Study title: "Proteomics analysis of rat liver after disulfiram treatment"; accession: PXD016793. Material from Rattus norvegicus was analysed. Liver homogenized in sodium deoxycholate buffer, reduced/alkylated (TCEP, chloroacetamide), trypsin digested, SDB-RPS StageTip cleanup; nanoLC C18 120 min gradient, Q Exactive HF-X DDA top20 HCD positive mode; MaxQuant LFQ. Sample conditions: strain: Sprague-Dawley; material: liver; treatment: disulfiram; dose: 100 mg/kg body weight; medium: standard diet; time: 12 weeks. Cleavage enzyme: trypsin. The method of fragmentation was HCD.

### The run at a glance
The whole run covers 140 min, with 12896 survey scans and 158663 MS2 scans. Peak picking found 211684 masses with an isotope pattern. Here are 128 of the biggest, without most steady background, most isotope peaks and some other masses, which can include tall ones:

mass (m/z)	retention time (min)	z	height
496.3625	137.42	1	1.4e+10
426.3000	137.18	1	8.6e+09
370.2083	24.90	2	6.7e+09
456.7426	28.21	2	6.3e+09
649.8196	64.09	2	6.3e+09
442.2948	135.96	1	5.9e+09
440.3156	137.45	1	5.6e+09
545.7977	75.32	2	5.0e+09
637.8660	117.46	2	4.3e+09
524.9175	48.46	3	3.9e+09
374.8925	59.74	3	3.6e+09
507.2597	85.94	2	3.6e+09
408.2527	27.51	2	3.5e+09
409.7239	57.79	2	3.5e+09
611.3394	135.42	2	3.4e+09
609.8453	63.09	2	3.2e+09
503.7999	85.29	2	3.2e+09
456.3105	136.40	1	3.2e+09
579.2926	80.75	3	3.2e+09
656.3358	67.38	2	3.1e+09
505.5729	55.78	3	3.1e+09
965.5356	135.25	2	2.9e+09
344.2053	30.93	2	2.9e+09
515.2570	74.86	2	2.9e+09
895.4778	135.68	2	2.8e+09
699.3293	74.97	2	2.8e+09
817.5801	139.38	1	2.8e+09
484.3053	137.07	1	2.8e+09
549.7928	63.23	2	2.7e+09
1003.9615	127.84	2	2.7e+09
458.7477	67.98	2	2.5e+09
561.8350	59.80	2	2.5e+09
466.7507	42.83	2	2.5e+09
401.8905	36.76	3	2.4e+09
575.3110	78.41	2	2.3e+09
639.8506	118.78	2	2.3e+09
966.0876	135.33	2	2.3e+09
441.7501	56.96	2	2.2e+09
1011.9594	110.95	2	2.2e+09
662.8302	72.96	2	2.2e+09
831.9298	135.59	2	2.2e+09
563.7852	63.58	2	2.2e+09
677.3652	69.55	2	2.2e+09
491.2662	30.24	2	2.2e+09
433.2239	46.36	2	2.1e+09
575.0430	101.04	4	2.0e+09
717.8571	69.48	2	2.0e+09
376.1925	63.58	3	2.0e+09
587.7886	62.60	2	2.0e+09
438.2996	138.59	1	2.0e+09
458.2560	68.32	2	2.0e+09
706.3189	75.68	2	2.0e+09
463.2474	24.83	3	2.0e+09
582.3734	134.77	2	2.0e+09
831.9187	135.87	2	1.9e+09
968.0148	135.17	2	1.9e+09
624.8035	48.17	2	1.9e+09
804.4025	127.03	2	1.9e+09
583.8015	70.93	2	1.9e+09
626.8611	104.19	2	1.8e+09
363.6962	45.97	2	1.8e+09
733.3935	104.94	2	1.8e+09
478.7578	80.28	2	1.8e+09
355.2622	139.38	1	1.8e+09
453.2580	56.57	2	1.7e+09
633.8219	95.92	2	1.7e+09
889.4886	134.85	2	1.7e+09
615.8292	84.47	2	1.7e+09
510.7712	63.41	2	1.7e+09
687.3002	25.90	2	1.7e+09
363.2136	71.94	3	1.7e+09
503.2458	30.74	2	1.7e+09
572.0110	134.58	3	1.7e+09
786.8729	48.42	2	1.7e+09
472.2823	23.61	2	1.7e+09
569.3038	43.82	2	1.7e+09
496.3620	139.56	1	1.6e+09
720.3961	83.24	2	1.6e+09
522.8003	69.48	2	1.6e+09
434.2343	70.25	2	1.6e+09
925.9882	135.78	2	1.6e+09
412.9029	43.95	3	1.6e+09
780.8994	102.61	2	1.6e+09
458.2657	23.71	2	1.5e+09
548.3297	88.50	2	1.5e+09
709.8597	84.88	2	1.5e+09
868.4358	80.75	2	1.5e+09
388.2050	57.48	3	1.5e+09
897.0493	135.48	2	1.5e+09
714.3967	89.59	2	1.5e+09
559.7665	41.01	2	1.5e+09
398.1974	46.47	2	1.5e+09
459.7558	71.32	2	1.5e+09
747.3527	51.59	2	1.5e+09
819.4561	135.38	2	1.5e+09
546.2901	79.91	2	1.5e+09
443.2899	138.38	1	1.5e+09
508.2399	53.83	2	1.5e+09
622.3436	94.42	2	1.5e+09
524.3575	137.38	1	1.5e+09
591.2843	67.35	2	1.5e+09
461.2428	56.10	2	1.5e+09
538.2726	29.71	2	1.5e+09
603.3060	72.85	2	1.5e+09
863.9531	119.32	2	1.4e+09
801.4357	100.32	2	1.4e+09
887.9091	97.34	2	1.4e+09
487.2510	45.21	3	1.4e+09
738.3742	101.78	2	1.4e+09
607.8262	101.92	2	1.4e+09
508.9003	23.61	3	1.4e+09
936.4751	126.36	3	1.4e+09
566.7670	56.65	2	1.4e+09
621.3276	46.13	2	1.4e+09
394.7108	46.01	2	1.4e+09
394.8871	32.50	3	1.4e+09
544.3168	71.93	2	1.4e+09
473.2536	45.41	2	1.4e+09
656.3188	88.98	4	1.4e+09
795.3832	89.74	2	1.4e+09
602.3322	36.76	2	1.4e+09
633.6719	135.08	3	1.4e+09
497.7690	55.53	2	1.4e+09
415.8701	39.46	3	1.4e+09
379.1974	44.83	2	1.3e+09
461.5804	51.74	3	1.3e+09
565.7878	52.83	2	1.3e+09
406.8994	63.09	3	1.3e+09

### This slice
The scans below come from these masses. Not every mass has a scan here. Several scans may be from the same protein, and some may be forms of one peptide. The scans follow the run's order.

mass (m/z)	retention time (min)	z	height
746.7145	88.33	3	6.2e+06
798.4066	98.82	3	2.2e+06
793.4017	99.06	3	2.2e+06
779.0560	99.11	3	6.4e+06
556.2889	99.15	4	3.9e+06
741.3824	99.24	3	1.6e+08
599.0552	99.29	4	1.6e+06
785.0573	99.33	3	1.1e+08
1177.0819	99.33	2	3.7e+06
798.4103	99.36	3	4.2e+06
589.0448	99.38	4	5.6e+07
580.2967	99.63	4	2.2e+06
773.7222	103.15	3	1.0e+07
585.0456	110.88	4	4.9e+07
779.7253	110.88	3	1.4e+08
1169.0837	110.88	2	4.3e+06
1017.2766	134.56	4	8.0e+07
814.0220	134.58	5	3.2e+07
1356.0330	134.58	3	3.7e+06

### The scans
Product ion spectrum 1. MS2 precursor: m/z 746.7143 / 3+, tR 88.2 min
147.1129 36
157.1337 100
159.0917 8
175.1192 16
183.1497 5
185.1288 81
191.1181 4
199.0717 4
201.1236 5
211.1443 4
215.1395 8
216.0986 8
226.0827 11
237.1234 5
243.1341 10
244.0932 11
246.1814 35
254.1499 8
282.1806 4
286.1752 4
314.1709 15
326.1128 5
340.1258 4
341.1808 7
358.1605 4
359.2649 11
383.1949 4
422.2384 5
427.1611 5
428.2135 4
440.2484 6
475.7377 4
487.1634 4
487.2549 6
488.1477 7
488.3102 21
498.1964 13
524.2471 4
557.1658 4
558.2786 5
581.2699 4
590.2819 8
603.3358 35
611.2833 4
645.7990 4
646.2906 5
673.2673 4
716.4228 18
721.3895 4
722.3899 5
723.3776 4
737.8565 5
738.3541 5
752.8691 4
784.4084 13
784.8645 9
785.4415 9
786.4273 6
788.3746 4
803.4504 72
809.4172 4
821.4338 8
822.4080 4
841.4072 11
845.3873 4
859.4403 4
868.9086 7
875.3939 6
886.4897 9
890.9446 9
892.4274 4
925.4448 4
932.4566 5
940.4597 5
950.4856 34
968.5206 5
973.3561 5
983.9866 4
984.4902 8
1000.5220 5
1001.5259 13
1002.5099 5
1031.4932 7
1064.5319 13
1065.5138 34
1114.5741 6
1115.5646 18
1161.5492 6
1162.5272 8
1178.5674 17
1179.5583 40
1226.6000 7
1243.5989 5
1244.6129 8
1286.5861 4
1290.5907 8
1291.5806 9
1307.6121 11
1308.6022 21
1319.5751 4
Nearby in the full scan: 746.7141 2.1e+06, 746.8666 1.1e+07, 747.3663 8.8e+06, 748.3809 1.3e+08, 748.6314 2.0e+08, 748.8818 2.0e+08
Assignment: GTISVVLGGDHSM(ox)AIGSISGHAR (confidence 0.90)
Fragment annotation:
  1115.5646 y11
  175.1192 y1
  784.4084 y8
  841.4072 y17 2+
  784.8645 y16 2+
  890.9446 y18 2+
  254.1499 b3-H2O
  984.4902 y20 2+ isotope
  341.1808 b4-H2O
  440.2484 b5-H2O
  968.5206 y10
  558.2786 y11 2+
  940.4597 y19 2+
  752.8691 y16-CH4SO 2+
  983.9866 y20 2+

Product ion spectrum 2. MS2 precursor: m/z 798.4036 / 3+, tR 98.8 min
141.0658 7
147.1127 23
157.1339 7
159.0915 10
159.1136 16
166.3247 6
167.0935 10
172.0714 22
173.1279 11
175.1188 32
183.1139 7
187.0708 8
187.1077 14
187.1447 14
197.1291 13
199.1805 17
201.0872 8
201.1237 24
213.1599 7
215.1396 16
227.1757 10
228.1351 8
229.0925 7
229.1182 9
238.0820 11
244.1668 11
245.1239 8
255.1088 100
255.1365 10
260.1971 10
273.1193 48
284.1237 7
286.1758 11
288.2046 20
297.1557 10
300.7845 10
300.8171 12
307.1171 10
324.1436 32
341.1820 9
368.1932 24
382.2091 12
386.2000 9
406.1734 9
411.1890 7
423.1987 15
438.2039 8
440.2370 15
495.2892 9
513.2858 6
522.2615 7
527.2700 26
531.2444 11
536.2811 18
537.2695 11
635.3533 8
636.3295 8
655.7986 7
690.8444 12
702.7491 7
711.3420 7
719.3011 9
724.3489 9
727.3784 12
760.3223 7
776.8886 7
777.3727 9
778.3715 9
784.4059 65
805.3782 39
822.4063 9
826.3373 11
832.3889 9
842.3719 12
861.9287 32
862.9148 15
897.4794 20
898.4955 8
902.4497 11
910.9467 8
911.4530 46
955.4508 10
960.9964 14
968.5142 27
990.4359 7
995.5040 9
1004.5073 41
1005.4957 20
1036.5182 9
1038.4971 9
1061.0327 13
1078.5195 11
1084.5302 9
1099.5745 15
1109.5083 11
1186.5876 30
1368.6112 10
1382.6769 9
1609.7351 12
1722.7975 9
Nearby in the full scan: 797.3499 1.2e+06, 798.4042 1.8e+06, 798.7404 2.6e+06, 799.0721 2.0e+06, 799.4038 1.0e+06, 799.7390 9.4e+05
Against scan 1, this peptide measures about 155.07 Da heavier. Shared peaks include that scan's y1, y8 and y10.
Assignment: NGTISVVLGGDH(cam)SMAIGSISGHAR (confidence 0.90)
Fragment annotation:
  255.1088 b3-H2O
  784.4059 y8
  273.1193 b3
  911.4530 y18 2+
  1004.5073 y20 2+
  805.3782 y16 2+
  175.1188 y1
  861.9287 y17 2+
  1186.5876 y12
  968.5142 y10
  527.2700 y5
  368.1932 b4-H2O
  201.1237 int. IS
  172.0714 b2
  897.4794 y9
  159.1136 int. SV-CO
  215.1396 int. TI
  440.2370 y4
  1099.5745 y11
  187.1447 int. TI-CO
  960.9964 y19 2+
  187.1077 int. SV
  1061.0327 y21 2+
  197.1291 int. TI-H2O
  690.8444 y13 2+
  727.3784 y7
  1609.7351 y16
  286.1758 int. SVV
  902.4497 y18-H2O 2+
  173.1279 int. IS-CO
  255.1365 y5-H2O 2+
  386.2000 b4
  995.5040 b11-H2O
  898.4955 b10
  228.1351 int. LGG
  245.1239 a3
  183.1139 int. IS-H2O
  213.1599 int. VL

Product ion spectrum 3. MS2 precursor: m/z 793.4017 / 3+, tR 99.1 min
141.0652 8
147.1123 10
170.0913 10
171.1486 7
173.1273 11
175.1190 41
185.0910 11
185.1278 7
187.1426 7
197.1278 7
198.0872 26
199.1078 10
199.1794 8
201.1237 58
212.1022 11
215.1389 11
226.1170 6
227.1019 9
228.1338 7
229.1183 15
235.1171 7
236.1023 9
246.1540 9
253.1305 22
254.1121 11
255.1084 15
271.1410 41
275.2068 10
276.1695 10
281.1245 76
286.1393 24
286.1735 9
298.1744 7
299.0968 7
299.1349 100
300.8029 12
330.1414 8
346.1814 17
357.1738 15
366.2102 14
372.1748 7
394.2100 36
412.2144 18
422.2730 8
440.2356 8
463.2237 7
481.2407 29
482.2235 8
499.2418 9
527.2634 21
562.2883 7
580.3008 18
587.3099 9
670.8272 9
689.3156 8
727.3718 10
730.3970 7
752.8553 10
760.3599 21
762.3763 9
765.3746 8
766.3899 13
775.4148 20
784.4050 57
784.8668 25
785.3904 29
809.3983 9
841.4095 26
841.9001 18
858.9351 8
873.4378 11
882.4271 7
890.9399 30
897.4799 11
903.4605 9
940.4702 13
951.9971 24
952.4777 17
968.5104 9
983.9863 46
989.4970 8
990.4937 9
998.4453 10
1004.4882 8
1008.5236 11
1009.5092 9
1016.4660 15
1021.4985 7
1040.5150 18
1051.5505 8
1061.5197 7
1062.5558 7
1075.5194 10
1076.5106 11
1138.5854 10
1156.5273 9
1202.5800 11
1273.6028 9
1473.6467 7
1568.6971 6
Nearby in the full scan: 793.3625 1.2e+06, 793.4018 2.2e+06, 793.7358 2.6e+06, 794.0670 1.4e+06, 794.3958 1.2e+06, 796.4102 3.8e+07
Relative to scan 2, this peptide measures about 15.01 Da lighter. The peaks in common include that scan's y1, y4, y5, y7, y8, y9 and y10.
Assignment: (+26)-NGTISVVLGGDHSM(ox)AIGSISGHAR (confidence 0.90)
Fragment annotation:
  299.1349 b3
  281.1245 b3-H2O
  201.1237 int. IS
  784.4050 y8
  983.9863 y20 2+
  175.1190 y1
  271.1410 a3
  394.2100 b4-H2O
  890.9399 y18 2+
  481.2407 b5-H2O
  841.4095 y17 2+
  198.0872 b2
  784.8668 y16 2+
  527.2634 y5
  580.3008 b6-H2O
  1040.5150 y21 2+
  412.2144 b4
  940.4702 y19 2+
  766.3899 y8-H2O
  215.1389 int. TI
  897.4799 y9
  1008.5236 y21-CH4SO 2+
  1202.5800 y12
  173.1273 int. IS-CO
  170.0913 a2
  727.3718 y7
  1138.5854 y12-CH4SO
  968.5104 y10
  499.2418 b5
  286.1735 int. SVV
  809.3983 y17-CH4SO 2+
  246.1540 y2
  482.2235 b5-NH3
  141.0652 b1
  440.2356 y4
  858.9351 y18-CH4SO 2+
  989.4970 b21-H2O 2+
  187.1426 int. TI-CO
  185.1278 int. AI
  197.1278 int. TI-H2O
  882.4271 y18-NH3 2+
  228.1338 int. LGG
  1568.6971 y16

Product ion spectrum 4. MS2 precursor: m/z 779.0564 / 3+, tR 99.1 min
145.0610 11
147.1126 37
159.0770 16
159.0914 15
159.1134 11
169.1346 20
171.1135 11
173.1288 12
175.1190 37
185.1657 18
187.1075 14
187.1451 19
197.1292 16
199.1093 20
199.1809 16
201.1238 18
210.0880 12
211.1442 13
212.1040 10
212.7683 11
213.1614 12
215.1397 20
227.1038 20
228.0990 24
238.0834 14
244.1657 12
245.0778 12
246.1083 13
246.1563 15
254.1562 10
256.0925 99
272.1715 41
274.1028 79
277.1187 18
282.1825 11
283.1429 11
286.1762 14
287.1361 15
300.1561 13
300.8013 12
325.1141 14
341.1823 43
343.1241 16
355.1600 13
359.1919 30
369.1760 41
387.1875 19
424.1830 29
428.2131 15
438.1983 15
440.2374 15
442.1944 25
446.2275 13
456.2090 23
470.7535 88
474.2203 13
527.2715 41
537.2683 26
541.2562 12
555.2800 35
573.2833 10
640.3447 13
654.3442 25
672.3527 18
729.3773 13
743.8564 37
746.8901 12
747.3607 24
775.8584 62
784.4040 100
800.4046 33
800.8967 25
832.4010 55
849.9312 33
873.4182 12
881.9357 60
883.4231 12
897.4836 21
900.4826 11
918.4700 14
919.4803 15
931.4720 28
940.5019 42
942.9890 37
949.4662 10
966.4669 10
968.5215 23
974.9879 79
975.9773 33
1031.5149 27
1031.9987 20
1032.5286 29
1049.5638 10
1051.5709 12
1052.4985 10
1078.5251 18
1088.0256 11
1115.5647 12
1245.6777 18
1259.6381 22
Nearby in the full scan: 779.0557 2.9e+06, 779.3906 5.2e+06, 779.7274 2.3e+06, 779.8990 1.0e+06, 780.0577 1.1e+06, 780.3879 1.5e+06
Compared with scan 3, the neutral mass is about 43.04 Da lighter. The peaks in common include that scan's y1, y2, y4, y5, y8, y9 and y10. Shifted by that mass: that scan's b3 to 256.0925, b4 to 369.1760, b5 to 456.2090.
Assignment: N(-nh3)GTISVVLGGDHSM(ox)AIGSISGHAR (confidence 0.70); else other (confidence 0.30)
Fragment annotation:
  784.4040 y8
  256.0925 b3
  974.9879 y20-H2O 2+
  775.8584 y16-H2O 2+
  881.9357 y18-H2O 2+
  832.4010 y17-H2O 2+
  341.1823 a4
  527.2715 y5
  369.1760 b4
  175.1190 y1
  555.2800 b6
  359.1919 int. GTIS
  931.4720 y19-H2O 2+
  1031.5149 y21-H2O 2+
  537.2683 b6-H2O
  654.3442 b7
  228.0990 a3
  456.2090 b5
  968.5215 y10
  897.4836 y9
  440.2374 y4
  428.2131 a5
  246.1563 y2
  438.1983 b5-H2O
  286.1762 int. SVV
  238.0834 b3-H2O
  640.3447 y6
  1051.5709 y11-CH4SO
  1115.5647 y11

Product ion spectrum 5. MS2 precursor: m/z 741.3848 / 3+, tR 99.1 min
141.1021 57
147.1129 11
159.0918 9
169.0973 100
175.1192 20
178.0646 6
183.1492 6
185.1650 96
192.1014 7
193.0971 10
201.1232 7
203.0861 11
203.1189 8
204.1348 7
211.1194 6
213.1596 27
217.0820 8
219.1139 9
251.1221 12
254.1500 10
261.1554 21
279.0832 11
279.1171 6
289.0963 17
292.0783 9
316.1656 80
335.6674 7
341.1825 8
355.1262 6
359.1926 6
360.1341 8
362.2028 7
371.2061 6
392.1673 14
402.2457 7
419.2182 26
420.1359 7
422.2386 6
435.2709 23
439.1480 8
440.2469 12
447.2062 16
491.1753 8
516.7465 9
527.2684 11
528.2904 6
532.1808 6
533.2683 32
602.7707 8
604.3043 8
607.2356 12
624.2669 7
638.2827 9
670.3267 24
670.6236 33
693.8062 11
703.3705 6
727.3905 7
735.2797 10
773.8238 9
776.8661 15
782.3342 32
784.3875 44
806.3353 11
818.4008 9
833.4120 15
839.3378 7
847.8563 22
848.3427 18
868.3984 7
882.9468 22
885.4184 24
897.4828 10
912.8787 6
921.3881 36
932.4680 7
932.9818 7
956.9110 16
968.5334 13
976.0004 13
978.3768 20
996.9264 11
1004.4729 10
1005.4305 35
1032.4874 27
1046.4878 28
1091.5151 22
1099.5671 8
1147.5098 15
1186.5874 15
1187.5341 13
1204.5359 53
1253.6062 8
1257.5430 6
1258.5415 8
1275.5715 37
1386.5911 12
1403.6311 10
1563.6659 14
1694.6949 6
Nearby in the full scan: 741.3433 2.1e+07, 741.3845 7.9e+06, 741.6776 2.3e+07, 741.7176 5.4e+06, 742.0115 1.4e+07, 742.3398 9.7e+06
Relative to scan 1, this peptide measures about 15.99 Da lighter. The peaks in common include scan 1's y1 and y10. Moved by the same mass, divided by the ion's charge: scan 1's y11 to 1099.5671, y16 2+ to 776.8661, y17 2+ to 833.4120, y18 2+ to 882.9468, y19 2+ to 932.4680.
Assignment: GTISVVLGGDHSMAIGSISGHAR (confidence 0.90)
Fragment annotation:
  882.9468 y18 2+
  175.1192 y1
  776.8661 y16 2+
  833.4120 y17 2+
  1186.5874 y12
  968.5334 y10
  976.0004 y20 2+
  440.2469 b5-H2O
  527.2684 y5
  897.4828 y9
  254.1500 b3-H2O
  1099.5671 y11
  341.1825 b4-H2O
  727.3905 y7
  932.4680 y19 2+
  359.1926 b4

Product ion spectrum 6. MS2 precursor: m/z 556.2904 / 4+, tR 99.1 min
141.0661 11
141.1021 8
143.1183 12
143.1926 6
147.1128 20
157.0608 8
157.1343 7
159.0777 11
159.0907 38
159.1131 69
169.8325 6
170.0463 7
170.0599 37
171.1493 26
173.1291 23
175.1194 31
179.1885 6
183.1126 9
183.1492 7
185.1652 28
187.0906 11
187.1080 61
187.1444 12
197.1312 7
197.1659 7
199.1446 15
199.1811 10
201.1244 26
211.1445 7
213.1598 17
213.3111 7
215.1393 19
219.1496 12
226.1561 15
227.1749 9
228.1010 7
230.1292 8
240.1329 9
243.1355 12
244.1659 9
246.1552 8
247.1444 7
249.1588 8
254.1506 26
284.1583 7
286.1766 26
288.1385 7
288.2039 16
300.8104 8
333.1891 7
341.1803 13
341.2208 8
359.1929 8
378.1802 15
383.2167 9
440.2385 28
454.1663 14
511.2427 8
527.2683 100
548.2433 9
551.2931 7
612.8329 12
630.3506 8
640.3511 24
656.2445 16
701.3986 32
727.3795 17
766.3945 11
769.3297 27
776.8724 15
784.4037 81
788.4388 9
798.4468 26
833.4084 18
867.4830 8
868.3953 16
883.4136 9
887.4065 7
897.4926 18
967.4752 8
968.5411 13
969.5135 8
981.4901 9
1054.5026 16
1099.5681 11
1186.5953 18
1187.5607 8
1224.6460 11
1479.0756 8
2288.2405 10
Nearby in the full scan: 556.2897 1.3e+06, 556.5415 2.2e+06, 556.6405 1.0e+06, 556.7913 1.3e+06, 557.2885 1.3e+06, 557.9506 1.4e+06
Same neutral mass as scan 5, in a different charge state and at about the same time. Recurring here: that scan's y5, y7, y9, y10, y11, y12, y16 2+ and y17 2+.
Assignment: GTISVVLGGDHSMAIGSISGHAR (confidence 0.99)
Fragment annotation:
  527.2683 y5
  784.4037 y8
  175.1194 y1
  440.2385 y4
  286.1766 int. SVV
  254.1506 b3-H2O
  640.3511 y6
  1186.5953 y12
  833.4084 y17 2+
  897.4926 y9
  727.3795 y7
  776.8724 y16 2+
  968.5411 y10
  341.1803 b4-H2O
  243.1355 y7 3+
  1099.5681 y11
  141.0661 b2-H2O
  159.0777 b2
  766.3945 y8-H2O
  383.2167 y3
  244.1659 a3
  246.1552 y2
  359.1929 b4
  967.4752 y20-NH3 2+

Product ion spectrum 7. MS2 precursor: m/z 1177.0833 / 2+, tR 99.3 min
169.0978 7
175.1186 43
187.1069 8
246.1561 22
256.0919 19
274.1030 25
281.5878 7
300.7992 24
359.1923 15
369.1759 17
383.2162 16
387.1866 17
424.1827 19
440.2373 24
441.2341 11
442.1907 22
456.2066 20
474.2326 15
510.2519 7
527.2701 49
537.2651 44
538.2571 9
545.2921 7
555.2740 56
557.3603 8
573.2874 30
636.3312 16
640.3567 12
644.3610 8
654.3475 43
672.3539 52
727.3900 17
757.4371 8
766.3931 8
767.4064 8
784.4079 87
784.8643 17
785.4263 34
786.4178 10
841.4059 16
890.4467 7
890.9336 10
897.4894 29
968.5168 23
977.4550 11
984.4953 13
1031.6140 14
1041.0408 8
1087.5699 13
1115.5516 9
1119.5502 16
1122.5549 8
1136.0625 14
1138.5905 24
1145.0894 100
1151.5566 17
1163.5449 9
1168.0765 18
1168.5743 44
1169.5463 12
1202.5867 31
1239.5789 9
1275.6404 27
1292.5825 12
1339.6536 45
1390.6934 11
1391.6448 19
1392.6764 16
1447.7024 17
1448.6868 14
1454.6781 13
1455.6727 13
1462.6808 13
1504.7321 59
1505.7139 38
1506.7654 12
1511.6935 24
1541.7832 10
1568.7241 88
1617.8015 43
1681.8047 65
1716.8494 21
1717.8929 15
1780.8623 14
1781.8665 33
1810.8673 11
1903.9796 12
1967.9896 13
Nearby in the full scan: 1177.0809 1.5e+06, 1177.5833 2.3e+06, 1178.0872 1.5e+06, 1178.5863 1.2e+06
Compared with scan 3, this peptide measures about 25.03 Da lighter. Shared peaks include scan 3's y8, y9, y10, y12, y16, y16 2+, y17 2+ and y18 2+. Shifted by that mass: scan 3's b3 to 274.1030, b4 to 387.1866.
Assignment: N(deam)GTISVVLGGDHSM(ox)AIGSISGHAR (confidence 0.98)
Fragment annotation:
  1568.7241 y16
  784.4079 y8
  1681.8047 y17
  1504.7321 y16-CH4SO
  555.2740 b6-H2O
  672.3539 b7
  527.2701 y5
  1339.6536 y13
  1168.5743 precursor-NH3 2+
  175.1186 y1
  654.3475 b7-H2O
  1617.8015 y17-CH4SO
  785.4263 b8
  1202.5867 y12
  573.2874 b6
  897.4894 y9
  274.1030 b3
  1511.6935 y15
  440.2373 y4
  1138.5905 y12-CH4SO
  968.5168 y10
  246.1561 y2
  456.2066 b5-H2O
  256.0919 b3-H2O
  1168.0765 precursor-H2O 2+
  784.8643 y16 2+
  387.1866 b4
  1151.5566 b12
  727.3900 y7
  1447.7024 y15-CH4SO
  369.1759 b4-H2O
  1119.5502 y23 2+
  1392.6764 b15-CH4SO
  841.4059 y17 2+
  383.2162 y3
  359.1923 a4
  1780.8623 y18
  1455.6727 y14 isotope
  1087.5699 y23-CH4SO 2+
  1454.6781 y14
  640.3567 y6
  977.4550 b21-NH3 2+
  890.9336 y18 2+
  1115.5516 y11
  644.3610 a7
  766.3931 y8-H2O
  187.1069 int. SV
  545.2921 a6
  510.2519 y5-NH3
  169.0978 int. SV-H2O

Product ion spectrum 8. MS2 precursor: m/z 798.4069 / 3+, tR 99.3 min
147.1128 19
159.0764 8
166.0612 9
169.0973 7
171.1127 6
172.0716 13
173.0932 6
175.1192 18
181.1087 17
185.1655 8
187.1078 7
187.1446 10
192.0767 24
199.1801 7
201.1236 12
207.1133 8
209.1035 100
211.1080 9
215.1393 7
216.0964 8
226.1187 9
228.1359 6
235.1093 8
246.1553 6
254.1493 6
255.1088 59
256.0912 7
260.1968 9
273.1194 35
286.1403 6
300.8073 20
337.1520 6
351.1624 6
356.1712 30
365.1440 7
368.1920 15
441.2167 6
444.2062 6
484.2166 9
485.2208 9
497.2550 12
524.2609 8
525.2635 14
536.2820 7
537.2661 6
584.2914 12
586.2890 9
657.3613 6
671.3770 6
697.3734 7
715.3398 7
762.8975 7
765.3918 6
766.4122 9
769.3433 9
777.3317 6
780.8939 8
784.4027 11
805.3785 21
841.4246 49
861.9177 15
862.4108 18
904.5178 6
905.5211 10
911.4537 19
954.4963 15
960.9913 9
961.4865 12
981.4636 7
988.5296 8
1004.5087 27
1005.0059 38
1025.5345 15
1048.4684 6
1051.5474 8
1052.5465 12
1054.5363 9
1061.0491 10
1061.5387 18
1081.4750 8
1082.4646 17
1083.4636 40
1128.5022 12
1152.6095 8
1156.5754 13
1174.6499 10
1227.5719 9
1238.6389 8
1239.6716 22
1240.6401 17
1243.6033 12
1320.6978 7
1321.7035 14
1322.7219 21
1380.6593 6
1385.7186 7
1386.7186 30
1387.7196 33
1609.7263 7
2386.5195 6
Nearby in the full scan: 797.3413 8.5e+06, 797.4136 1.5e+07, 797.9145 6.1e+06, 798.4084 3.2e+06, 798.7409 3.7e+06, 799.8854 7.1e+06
Same precursor as scan 2. A modification may sit on another residue here, which would move the fragments between the two sites. Shared peaks include that scan's y1, y16, y16 2+, y17 2+, y18 2+, y19 2+, y20 2+ and y21 2+.
Assignment: NGTISVVLGGDHSMAIGSISGH(cam)AR (confidence 0.75); else other (confidence 0.25)
Fragment annotation:
  255.1088 b3-H2O
  841.4246 y8
  1005.0059 y20 2+ isotope
  273.1194 b3
  1004.5087 y20 2+
  805.3785 y16 2+
  911.4537 y18 2+
  175.1192 y1
  861.9177 y17 2+
  368.1920 b4-H2O
  1025.5345 y10
  954.4963 y9
  1156.5754 y11
  172.0716 b2
  961.4865 y19 2+ isotope
  584.2914 y5
  1052.5465 y21-NH3 2+
  1243.6033 y12
  497.2550 y4
  784.4027 y7
  1061.0491 y21 2+
  960.9913 y19 2+
  697.3734 y6
  1609.7263 y16
  256.0912 b3-NH3
  1380.6593 y13
  246.1553 y2
  228.1359 int. LGG
  671.3770 b7

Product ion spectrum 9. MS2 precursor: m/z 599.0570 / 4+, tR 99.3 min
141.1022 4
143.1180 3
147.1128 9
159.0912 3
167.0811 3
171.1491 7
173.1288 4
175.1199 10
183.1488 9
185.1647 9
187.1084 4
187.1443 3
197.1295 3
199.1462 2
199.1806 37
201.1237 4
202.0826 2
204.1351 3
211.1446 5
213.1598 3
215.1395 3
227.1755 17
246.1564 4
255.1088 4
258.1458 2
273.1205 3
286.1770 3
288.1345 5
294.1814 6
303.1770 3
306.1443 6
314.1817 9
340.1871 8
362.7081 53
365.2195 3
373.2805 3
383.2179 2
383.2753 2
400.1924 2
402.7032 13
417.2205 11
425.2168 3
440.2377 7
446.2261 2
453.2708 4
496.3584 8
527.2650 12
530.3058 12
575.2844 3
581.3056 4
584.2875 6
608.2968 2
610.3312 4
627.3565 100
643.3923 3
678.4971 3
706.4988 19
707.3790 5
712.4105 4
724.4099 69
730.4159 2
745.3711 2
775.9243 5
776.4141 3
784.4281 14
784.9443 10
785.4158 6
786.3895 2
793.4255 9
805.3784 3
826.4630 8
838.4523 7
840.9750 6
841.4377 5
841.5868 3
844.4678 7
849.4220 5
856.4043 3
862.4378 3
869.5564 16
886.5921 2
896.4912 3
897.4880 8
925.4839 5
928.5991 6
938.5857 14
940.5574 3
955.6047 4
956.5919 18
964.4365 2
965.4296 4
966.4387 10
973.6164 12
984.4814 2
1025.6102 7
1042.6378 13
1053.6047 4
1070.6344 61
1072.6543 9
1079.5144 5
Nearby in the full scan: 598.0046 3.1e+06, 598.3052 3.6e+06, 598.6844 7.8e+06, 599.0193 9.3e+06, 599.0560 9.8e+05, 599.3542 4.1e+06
Assignment: NGTISVVLGGDH(cam)SMAIGSISGHAR (confidence 0.35); else other (confidence 0.65)
Fragment annotation:
  527.2650 y5
  175.1199 y1
  897.4880 y9
  440.2377 y4
  246.1564 y2
  255.1088 b3-H2O
  805.3784 y16 2+
  273.1205 b3
  383.2179 y3

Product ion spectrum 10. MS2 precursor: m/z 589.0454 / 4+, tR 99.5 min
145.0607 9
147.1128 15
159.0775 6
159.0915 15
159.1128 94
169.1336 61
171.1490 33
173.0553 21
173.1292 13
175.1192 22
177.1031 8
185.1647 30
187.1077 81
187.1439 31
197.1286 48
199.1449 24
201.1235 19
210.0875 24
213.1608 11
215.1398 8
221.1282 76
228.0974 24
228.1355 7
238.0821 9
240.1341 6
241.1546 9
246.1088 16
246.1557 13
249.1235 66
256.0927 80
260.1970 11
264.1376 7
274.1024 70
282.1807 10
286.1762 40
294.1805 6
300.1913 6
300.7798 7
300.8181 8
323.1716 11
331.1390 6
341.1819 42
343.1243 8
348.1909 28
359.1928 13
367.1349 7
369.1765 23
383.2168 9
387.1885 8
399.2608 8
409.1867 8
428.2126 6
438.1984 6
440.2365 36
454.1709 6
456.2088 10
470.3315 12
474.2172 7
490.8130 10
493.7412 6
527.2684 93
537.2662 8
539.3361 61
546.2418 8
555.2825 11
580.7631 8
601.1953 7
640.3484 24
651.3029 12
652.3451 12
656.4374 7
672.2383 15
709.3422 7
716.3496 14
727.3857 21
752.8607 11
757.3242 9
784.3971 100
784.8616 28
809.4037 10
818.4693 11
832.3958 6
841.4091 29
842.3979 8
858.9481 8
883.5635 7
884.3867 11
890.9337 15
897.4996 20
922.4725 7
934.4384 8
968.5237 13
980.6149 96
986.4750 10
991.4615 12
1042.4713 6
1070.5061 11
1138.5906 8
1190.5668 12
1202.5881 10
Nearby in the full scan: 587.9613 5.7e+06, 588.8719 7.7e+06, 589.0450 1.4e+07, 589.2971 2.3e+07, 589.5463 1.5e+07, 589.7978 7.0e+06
The same neutral mass as scan 7, at another charge and at about the same time. Recurring here: that scan's y7, y8, y9, y10, y12, y16 2+, y17 2+ and y18 2+.
Assignment: N(deam)GTISVVLGGDHSM(ox)AIGSISGHAR (confidence 0.95)
Fragment annotation:
  784.3971 y8
  527.2684 y5
  256.0927 b3-H2O
  274.1024 b3
  286.1762 int. SVV
  440.2365 y4
  841.4091 y17 2+
  784.8616 y16 2+
  640.3484 y6
  369.1765 b4-H2O
  175.1192 y1
  173.0553 b2
  727.3857 y7
  897.4996 y9
  246.1088 a3
  890.9337 y18 2+
  359.1928 a4
  968.5237 y10
  246.1557 y2
  555.2825 b6-H2O
  752.8607 y16-CH4SO 2+
  282.1807 int. ISV-H2O
  456.2088 b5-H2O
  809.4037 y17-CH4SO 2+
  1202.5881 y12
  145.0607 a2
  383.2168 y3
  1138.5906 y12-CH4SO
  387.1885 b4
  399.2608 int. ISVV
  367.1349 int. GGDH
  264.1376 y5 2+
  228.1355 int. LGG
  474.2172 b5
  300.1913 int. ISV
  832.3958 y17-H2O 2+

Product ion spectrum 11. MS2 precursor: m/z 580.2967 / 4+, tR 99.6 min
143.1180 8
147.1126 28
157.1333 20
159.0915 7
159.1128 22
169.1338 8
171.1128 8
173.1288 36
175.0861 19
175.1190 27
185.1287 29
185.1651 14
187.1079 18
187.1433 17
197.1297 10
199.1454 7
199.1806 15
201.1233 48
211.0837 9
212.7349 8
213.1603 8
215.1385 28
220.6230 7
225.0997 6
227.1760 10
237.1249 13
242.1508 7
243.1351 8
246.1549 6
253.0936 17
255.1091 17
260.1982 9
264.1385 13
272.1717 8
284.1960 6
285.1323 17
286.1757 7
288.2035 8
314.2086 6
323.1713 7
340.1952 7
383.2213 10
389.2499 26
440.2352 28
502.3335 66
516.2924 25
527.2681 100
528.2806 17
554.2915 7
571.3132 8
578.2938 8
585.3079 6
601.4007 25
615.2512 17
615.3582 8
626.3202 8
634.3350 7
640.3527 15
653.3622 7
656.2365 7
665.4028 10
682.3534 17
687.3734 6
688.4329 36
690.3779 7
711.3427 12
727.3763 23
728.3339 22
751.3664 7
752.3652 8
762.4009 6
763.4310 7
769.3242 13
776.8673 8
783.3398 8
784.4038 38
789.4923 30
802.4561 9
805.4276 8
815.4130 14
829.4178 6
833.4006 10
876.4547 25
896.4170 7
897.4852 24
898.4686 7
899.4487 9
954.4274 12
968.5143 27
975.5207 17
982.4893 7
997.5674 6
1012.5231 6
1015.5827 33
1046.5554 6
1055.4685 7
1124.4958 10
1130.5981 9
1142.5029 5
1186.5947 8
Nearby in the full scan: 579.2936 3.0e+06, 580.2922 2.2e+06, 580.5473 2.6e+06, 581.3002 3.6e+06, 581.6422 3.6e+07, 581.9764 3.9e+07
Assignment: NGT(-h2o)ISVVLGGDHSMAIGSISGHAR (confidence 0.45); else NGTIS(-h2o)VVLGGDHSMAIGSISGHAR (confidence 0.35); else other (confidence 0.20)
Fragment annotation (first sequence):
  527.2681 y5
  784.4038 y8
  440.2352 y4
  175.1190 y1
  968.5143 y10
  897.4852 y9
  727.3763 y7
  255.1091 b3
  640.3527 y6
  264.1385 y5 2+
  711.3427 b15 2+
  833.4006 y17 2+
  383.2213 y3
  1186.5947 y12
  776.8673 y16 2+
  243.1351 y7 3+
  242.1508 int. AIG
  286.1757 int. SVV
  653.3622 b7
  554.2915 b6
  220.6230 y4 2+
  246.1549 y2

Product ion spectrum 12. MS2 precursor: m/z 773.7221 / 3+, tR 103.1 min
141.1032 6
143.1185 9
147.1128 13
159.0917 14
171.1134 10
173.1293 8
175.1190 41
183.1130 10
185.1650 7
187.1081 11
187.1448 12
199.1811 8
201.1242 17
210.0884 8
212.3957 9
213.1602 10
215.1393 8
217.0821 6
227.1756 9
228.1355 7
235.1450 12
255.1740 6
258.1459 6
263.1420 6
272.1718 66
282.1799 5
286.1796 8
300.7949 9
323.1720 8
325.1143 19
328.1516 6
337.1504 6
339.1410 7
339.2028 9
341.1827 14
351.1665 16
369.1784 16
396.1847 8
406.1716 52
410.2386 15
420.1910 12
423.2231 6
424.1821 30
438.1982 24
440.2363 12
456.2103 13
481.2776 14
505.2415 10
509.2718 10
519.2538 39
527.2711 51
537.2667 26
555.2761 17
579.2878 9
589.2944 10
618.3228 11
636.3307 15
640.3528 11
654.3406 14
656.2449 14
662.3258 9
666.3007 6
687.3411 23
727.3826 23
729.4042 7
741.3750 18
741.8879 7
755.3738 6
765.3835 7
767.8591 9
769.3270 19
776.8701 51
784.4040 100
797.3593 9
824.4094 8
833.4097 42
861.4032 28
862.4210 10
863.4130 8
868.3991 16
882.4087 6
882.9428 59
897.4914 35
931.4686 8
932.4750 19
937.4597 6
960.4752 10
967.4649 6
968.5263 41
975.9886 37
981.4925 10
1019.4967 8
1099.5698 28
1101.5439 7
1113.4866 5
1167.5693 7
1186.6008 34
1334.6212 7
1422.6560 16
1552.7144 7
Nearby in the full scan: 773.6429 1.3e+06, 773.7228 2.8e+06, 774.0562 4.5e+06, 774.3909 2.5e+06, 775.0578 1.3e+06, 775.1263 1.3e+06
Against scan 2, this peptide measures about 74.04 Da lighter. Shared peaks include scan 2's y4, y5, y7, y8, y9, y10, y11 and y12.
Assignment: N(-nh3)GTISVVLGGDHSMAIGSISGHAR (confidence 0.70); else other (confidence 0.30)
Fragment annotation:
  784.4040 y8
  882.9428 y18 2+
  776.8701 y16 2+
  527.2711 y5
  833.4097 y17 2+
  175.1190 y1
  968.5263 y10
  975.9886 y20 2+
  897.4914 y9
  1186.6008 y12
  1099.5698 y11
  537.2667 b6-H2O
  438.1982 b5-H2O
  727.3826 y7
  932.4750 y19 2+
  201.1242 int. IS
  555.2761 b6
  1422.6560 b15
  369.1784 b4
  351.1665 b4-H2O
  636.3307 b7-H2O
  341.1827 a4
  654.3406 b7
  456.2103 b5
  187.1448 int. TI-CO
  440.2363 y4
  187.1081 int. SV
  640.3528 y6
  960.4752 b21-NH3 2+
  213.1602 int. VL
  183.1130 int. IS-H2O
  171.1134 int. LG
  662.3258 y13 2+
  143.1185 int. LG-CO
  767.8591 y16-H2O 2+
  931.4686 b20-H2O 2+
  824.4094 y17-H2O 2+
  215.1393 int. TI
  173.1293 int. IS-CO
  1334.6212 b14-NH3
  228.1355 int. LGG
  185.1650 int. VL-CO
  1552.7144 y16
  258.1459 int. IGS

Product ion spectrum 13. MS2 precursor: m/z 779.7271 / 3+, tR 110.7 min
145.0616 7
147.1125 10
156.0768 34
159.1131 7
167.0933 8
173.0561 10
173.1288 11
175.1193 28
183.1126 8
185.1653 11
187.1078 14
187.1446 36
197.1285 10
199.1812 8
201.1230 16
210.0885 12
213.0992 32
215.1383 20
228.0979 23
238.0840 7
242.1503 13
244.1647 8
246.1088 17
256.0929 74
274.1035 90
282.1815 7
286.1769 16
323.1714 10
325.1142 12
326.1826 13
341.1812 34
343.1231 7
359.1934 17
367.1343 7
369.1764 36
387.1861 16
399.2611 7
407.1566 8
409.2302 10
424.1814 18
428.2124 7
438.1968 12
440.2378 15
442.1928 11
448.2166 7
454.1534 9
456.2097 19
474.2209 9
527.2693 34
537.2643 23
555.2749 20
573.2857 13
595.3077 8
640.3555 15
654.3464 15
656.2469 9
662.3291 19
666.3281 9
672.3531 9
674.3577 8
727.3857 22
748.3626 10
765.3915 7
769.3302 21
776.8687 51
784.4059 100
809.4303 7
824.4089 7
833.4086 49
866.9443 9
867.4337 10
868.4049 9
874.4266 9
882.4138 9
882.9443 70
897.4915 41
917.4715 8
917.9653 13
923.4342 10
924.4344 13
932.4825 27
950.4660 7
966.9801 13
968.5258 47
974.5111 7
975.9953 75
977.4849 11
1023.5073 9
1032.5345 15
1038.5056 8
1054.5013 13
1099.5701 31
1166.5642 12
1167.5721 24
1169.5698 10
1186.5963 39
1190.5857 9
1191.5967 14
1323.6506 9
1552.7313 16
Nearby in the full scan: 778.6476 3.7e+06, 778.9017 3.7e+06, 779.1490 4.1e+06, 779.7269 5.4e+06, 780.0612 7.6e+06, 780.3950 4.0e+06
Compared with scan 7, the neutral mass is about 15.99 Da lighter. Shared peaks include scan 7's y1, y4, y5, y6, y7, y8, y9 and y10. Shifted by that mass, divided by the ion's charge: that scan's y11 to 1099.5701, y12 to 1186.5963, y13 to 1323.6506, y16 to 1552.7313, y16 2+ to 776.8687.
Assignment: N(deam)GTISVVLGGDHSMAIGSISGHAR (confidence 0.99)
Fragment annotation:
  784.4059 y8
  274.1035 b3
  975.9953 y20 2+
  256.0929 b3-H2O
  882.9443 y18 2+
  776.8687 y16 2+
  833.4086 y17 2+
  968.5258 y10
  897.4915 y9
  1186.5963 y12
  187.1446 int. TI-CO
  369.1764 b4-H2O
  527.2693 y5
  1099.5701 y11
  175.1193 y1
  932.4825 y19 2+
  727.3857 y7
  555.2749 b6-H2O
  215.1383 int. TI
  662.3291 y13 2+
  456.2097 b5-H2O
  359.1934 a4
  246.1088 a3
  201.1230 int. IS
  1552.7313 y16
  387.1861 b4
  286.1769 int. SVV
  1032.5345 y21 2+
  640.3555 y6
  440.2378 y4
  654.3464 b7-H2O
  187.1078 int. SV
  242.1503 int. AIG
  573.2857 b6
  966.9801 y20-H2O 2+
  173.1288 int. IS-CO
  197.1285 int. TI-H2O
  748.3626 y15 2+
  1169.5698 y12-NH3
  173.0561 b2
  672.3531 b7
  1323.6506 y13
  874.4266 y18-NH3 2+
  474.2209 b5
  183.1126 int. IS-H2O
  399.2611 int. ISVV
  145.0616 a2
  159.1131 int. SV-CO
  824.4089 y17-H2O 2+
  367.1343 int. GGDH

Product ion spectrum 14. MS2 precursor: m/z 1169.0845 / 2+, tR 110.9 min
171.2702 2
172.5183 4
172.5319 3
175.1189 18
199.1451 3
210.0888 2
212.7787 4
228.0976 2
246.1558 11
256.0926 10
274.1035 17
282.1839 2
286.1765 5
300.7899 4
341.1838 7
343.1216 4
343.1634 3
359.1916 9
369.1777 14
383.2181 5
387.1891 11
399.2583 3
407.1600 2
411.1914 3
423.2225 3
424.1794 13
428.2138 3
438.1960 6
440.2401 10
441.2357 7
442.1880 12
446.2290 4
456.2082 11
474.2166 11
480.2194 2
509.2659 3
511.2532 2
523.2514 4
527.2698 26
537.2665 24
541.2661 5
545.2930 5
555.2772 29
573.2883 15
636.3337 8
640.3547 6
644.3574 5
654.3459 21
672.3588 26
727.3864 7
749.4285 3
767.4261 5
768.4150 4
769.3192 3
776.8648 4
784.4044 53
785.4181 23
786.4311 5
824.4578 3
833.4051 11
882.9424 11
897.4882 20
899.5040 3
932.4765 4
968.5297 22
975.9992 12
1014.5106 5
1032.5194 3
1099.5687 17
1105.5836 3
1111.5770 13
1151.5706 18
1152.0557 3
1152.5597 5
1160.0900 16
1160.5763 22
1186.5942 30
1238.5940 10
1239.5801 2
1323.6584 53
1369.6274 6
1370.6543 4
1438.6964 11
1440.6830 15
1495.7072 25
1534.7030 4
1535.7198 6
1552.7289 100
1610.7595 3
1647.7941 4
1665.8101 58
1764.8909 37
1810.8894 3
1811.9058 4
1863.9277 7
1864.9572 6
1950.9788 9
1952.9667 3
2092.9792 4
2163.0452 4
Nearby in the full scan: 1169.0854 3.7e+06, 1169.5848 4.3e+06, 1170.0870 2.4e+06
The same neutral mass as scan 13, at another charge and at about the same time. The peaks in common include that scan's y13, y16, y16 2+, y17 2+, y18 2+, y19 2+, y20 2+ and y21 2+.
Assignment: N(deam)GTISVVLGGDHSMAIGSISGHAR (confidence 0.99)
Fragment annotation:
  1552.7289 y16
  1665.8101 y17
  1323.6584 y13
  784.4044 y8
  1764.8909 y18
  1186.5942 y12
  555.2772 b6-H2O
  527.2698 y5
  672.3588 b7
  1495.7072 y15
  1160.5763 precursor-NH3 2+
  968.5297 y10
  654.3459 b7-H2O
  897.4882 y9
  175.1189 y1
  1151.5706 b12
  274.1035 b3
  1099.5687 y11
  1160.0900 precursor-H2O 2+
  1440.6830 b15
  573.2883 b6
  369.1777 b4-H2O
  1111.5770 y23 2+
  975.9992 y20 2+
  474.2166 b5
  1438.6964 y14
  456.2082 b5-H2O
  387.1891 b4
  246.1558 y2
  882.9424 y18 2+
  833.4051 y17 2+
  440.2401 y4
  1238.5940 b13
  256.0926 b3-H2O
  359.1916 a4
  1950.9788 y20
  727.3864 y7
  1863.9277 y19
  1369.6274 b14
  1535.7198 y16-NH3
  640.3547 y6
  644.3574 a7
  286.1765 int. SVV
  383.2181 y3
  545.2930 a6
  1014.5106 b11
  767.4261 b8-H2O
  776.8648 y16 2+
  1811.9058 b19 isotope
  1534.7030 y16-H2O
  932.4765 y19 2+
  768.4150 b8-NH3
  2163.0452 b23
  1647.7941 y17-H2O
  1610.7595 b17
  399.2583 int. ISVV
  1810.8894 b19
  509.2659 y5-H2O
  199.1451 int. VV
  1032.5194 y21 2+
  824.4578 b9-H2O
  343.1634 int. LGGD

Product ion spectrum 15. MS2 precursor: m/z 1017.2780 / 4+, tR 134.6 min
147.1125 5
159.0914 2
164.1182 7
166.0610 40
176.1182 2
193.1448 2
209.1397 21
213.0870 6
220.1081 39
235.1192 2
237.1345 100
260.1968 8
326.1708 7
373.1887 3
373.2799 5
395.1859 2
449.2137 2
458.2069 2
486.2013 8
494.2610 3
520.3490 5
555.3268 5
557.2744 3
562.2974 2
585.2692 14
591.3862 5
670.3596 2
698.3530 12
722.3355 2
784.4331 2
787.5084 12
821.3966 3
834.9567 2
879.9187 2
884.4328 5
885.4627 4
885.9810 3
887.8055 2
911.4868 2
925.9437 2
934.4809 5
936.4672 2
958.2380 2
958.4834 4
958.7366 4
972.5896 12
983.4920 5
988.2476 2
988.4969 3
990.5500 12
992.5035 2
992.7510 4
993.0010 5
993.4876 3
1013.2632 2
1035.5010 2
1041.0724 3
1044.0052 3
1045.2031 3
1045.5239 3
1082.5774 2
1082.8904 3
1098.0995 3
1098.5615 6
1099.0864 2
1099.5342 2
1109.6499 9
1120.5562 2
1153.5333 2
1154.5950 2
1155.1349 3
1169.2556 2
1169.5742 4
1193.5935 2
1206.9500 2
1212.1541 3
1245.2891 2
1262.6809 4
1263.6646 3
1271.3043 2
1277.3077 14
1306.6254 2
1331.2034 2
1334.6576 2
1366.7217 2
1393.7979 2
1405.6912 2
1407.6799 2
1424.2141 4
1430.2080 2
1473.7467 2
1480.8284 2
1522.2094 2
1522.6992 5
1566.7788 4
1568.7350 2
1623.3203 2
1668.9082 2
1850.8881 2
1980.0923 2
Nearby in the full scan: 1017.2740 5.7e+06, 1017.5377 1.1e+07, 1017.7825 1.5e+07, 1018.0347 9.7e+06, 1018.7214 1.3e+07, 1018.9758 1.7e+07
Assignment: VHPDLC(cam)VIWVDAHTDINTPLTTSSGNLHGQPVAFLLK (confidence 0.99)
Fragment annotation:
  237.1345 b2
  209.1397 a2
  585.2692 int. PDLC(cam)V
  787.5084 y7
  972.5896 y9
  698.3530 int. PDLC(cam)VI
  990.5500 y19 2+
  1109.6499 y10
  486.2013 int. PDLC(cam)
  260.1968 y2
  326.1708 int. PDL
  213.0870 int. PD
  555.3268 y10 2+
  373.2799 y3
  993.0010 y36 4+ 2nd isotope
  591.3862 y5
  520.3490 y4
  934.4809 b8
  147.1125 y1
  992.7510 y36 4+ isotope
  1262.6809 y24 2+
  821.3966 b7
  1098.0995 y21 2+
  993.4876 b17 2+
  1041.0724 y20 2+
  373.1887 int. LC(cam)V
  1044.0052 b18 2+
  1212.1541 y23 2+
  1366.7217 y26 2+
  1331.2034 y25 2+
  1393.7979 y13
  1980.0923 y19
  1334.6576 b11
  992.5035 y36 4+
  722.3355 b6
  834.9567 y16 2+
  936.4672 b16 2+
  1035.5010 b18-NH3 2+
  1120.5562 b9
  1082.5774 y30 3+
  911.4868 y26 3+
  159.0914 W immonium
  235.1192 int. HP
  1480.8284 y14
  887.8055 y25 3+
  879.9187 b15 2+
  449.2137 b4
  1405.6912 b12
  1668.9082 y16
  562.2974 b5
  784.4331 y15 2+

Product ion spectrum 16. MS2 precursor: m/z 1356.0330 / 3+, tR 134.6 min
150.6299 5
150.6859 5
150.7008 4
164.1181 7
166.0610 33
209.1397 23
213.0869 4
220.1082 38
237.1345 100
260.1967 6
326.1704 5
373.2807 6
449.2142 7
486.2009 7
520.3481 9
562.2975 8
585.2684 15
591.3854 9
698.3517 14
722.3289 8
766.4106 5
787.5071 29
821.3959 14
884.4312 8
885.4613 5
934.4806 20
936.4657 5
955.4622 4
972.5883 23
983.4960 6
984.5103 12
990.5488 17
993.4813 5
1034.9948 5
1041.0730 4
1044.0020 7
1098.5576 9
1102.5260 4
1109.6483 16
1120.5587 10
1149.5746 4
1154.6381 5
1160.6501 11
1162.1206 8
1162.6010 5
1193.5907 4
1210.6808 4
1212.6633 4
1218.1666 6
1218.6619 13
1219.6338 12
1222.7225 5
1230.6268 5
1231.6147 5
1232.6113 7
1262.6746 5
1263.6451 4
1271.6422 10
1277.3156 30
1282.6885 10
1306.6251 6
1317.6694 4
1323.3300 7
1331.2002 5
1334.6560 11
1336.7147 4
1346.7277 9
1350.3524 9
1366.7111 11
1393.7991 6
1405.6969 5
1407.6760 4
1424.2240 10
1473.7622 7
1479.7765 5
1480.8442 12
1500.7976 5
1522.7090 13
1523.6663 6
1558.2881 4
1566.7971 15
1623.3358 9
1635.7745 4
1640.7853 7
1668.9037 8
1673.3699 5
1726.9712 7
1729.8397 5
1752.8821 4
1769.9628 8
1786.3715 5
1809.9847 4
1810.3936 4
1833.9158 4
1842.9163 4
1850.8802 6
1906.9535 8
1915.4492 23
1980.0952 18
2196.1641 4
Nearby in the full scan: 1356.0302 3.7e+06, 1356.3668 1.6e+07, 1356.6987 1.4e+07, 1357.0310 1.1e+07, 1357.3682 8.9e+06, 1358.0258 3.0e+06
Same neutral mass as scan 15, in a different charge state and at about the same time. The peaks in common include scan 15's y13, y16, y19, y19 2+, y20 2+, y24 2+, y25 2+ and y26 2+.
Assignment: VHPDLC(cam)VIWVDAHTDINTPLTTSSGNLHGQPVAFLLK (confidence 0.99)
Fragment annotation:
  237.1345 b2
  1277.3156 y35 3+
  787.5071 y7
  972.5883 y9
  209.1397 a2
  934.4806 b8
  1980.0952 y19
  990.5488 y19 2+
  1109.6483 y10
  1566.7971 y29 2+
  585.2684 int. PDLC(cam)V
  821.3959 b7
  698.3517 int. PDLC(cam)VI
  1219.6338 b10
  1366.7111 y26 2+
  1334.6560 b11
  1424.2240 y27 2+
  1120.5587 b9
  591.3854 y5
  1350.3524 precursor-NH3 3+
  1623.3358 y30 2+
  520.3481 y4
  722.3289 b6
  1906.9535 y35-NH3 2+
  562.2975 b5
  1769.9628 y17
  1668.9037 y16
  486.2009 int. PDLC(cam)
  1473.7622 y28 2+
  449.2142 b4
  1044.0020 b18 2+
  1393.7991 y13
  373.2807 y3
  260.1967 y2
  326.1704 int. PDL
  993.4813 b17 2+
  1331.2002 y25 2+
  936.4657 b16 2+
  1405.6969 b12
  1262.6746 y24 2+
  1729.8397 b32-NH3 2+
  1034.9948 b18-H2O 2+
  1154.6381 y22 2+
  1222.7225 y11
  1558.2881 y29-NH3 2+
  1041.0730 y20 2+
  213.0869 int. PD
  1752.8821 y32 2+

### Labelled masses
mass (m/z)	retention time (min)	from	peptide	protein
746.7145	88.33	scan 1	GTISVVLGGDHSM(ox)AIGSISGHAR	Arg1
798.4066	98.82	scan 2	NGTISVVLGGDH(cam)SMAIGSISGHAR	Arg1
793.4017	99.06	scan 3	(+26)-NGTISVVLGGDHSM(ox)AIGSISGHAR	Arg1
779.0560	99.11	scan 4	N(-nh3)GTISVVLGGDHSM(ox)AIGSISGHAR (uncertain)	Arg1, if the peptide is right
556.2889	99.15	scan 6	GTISVVLGGDHSMAIGSISGHAR	Arg1
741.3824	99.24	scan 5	GTISVVLGGDHSMAIGSISGHAR	Arg1
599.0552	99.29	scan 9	NGTISVVLGGDH(cam)SMAIGSISGHAR (only a guess)	Arg1, if the peptide is right
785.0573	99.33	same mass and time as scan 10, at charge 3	N(deam)GTISVVLGGDHSM(ox)AIGSISGHAR	Arg1
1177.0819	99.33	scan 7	N(deam)GTISVVLGGDHSM(ox)AIGSISGHAR	Arg1
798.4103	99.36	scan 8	NGTISVVLGGDHSMAIGSISGH(cam)AR (uncertain)	Arg1, if the peptide is right
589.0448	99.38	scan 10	N(deam)GTISVVLGGDHSM(ox)AIGSISGHAR	Arg1
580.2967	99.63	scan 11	NGT(-h2o)ISVVLGGDHSMAIGSISGHAR (site uncertain)	Arg1
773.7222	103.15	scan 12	N(-nh3)GTISVVLGGDHSMAIGSISGHAR (uncertain)	Arg1, if the peptide is right
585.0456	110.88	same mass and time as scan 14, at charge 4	N(deam)GTISVVLGGDHSMAIGSISGHAR	Arg1
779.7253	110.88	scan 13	N(deam)GTISVVLGGDHSMAIGSISGHAR	Arg1
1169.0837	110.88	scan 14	N(deam)GTISVVLGGDHSMAIGSISGHAR	Arg1
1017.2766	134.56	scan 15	VHPDLC(cam)VIWVDAHTDINTPLTTSSGNLHGQPVAFLLK	Arg1
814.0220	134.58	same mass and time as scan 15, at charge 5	VHPDLC(cam)VIWVDAHTDINTPLTTSSGNLHGQPVAFLLK	Arg1
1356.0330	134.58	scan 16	VHPDLC(cam)VIWVDAHTDINTPLTTSSGNLHGQPVAFLLK	Arg1

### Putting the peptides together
- Scans 1, 2, 3, 5, 6, 7, 10, 11, 13, 14, 15 and 16: 3 peptides of Arginase-1 (Arg1, P07824). These scans cover residues 90-150 of its 323 residues. Scans 4, 8, 9 and 12 may belong here too.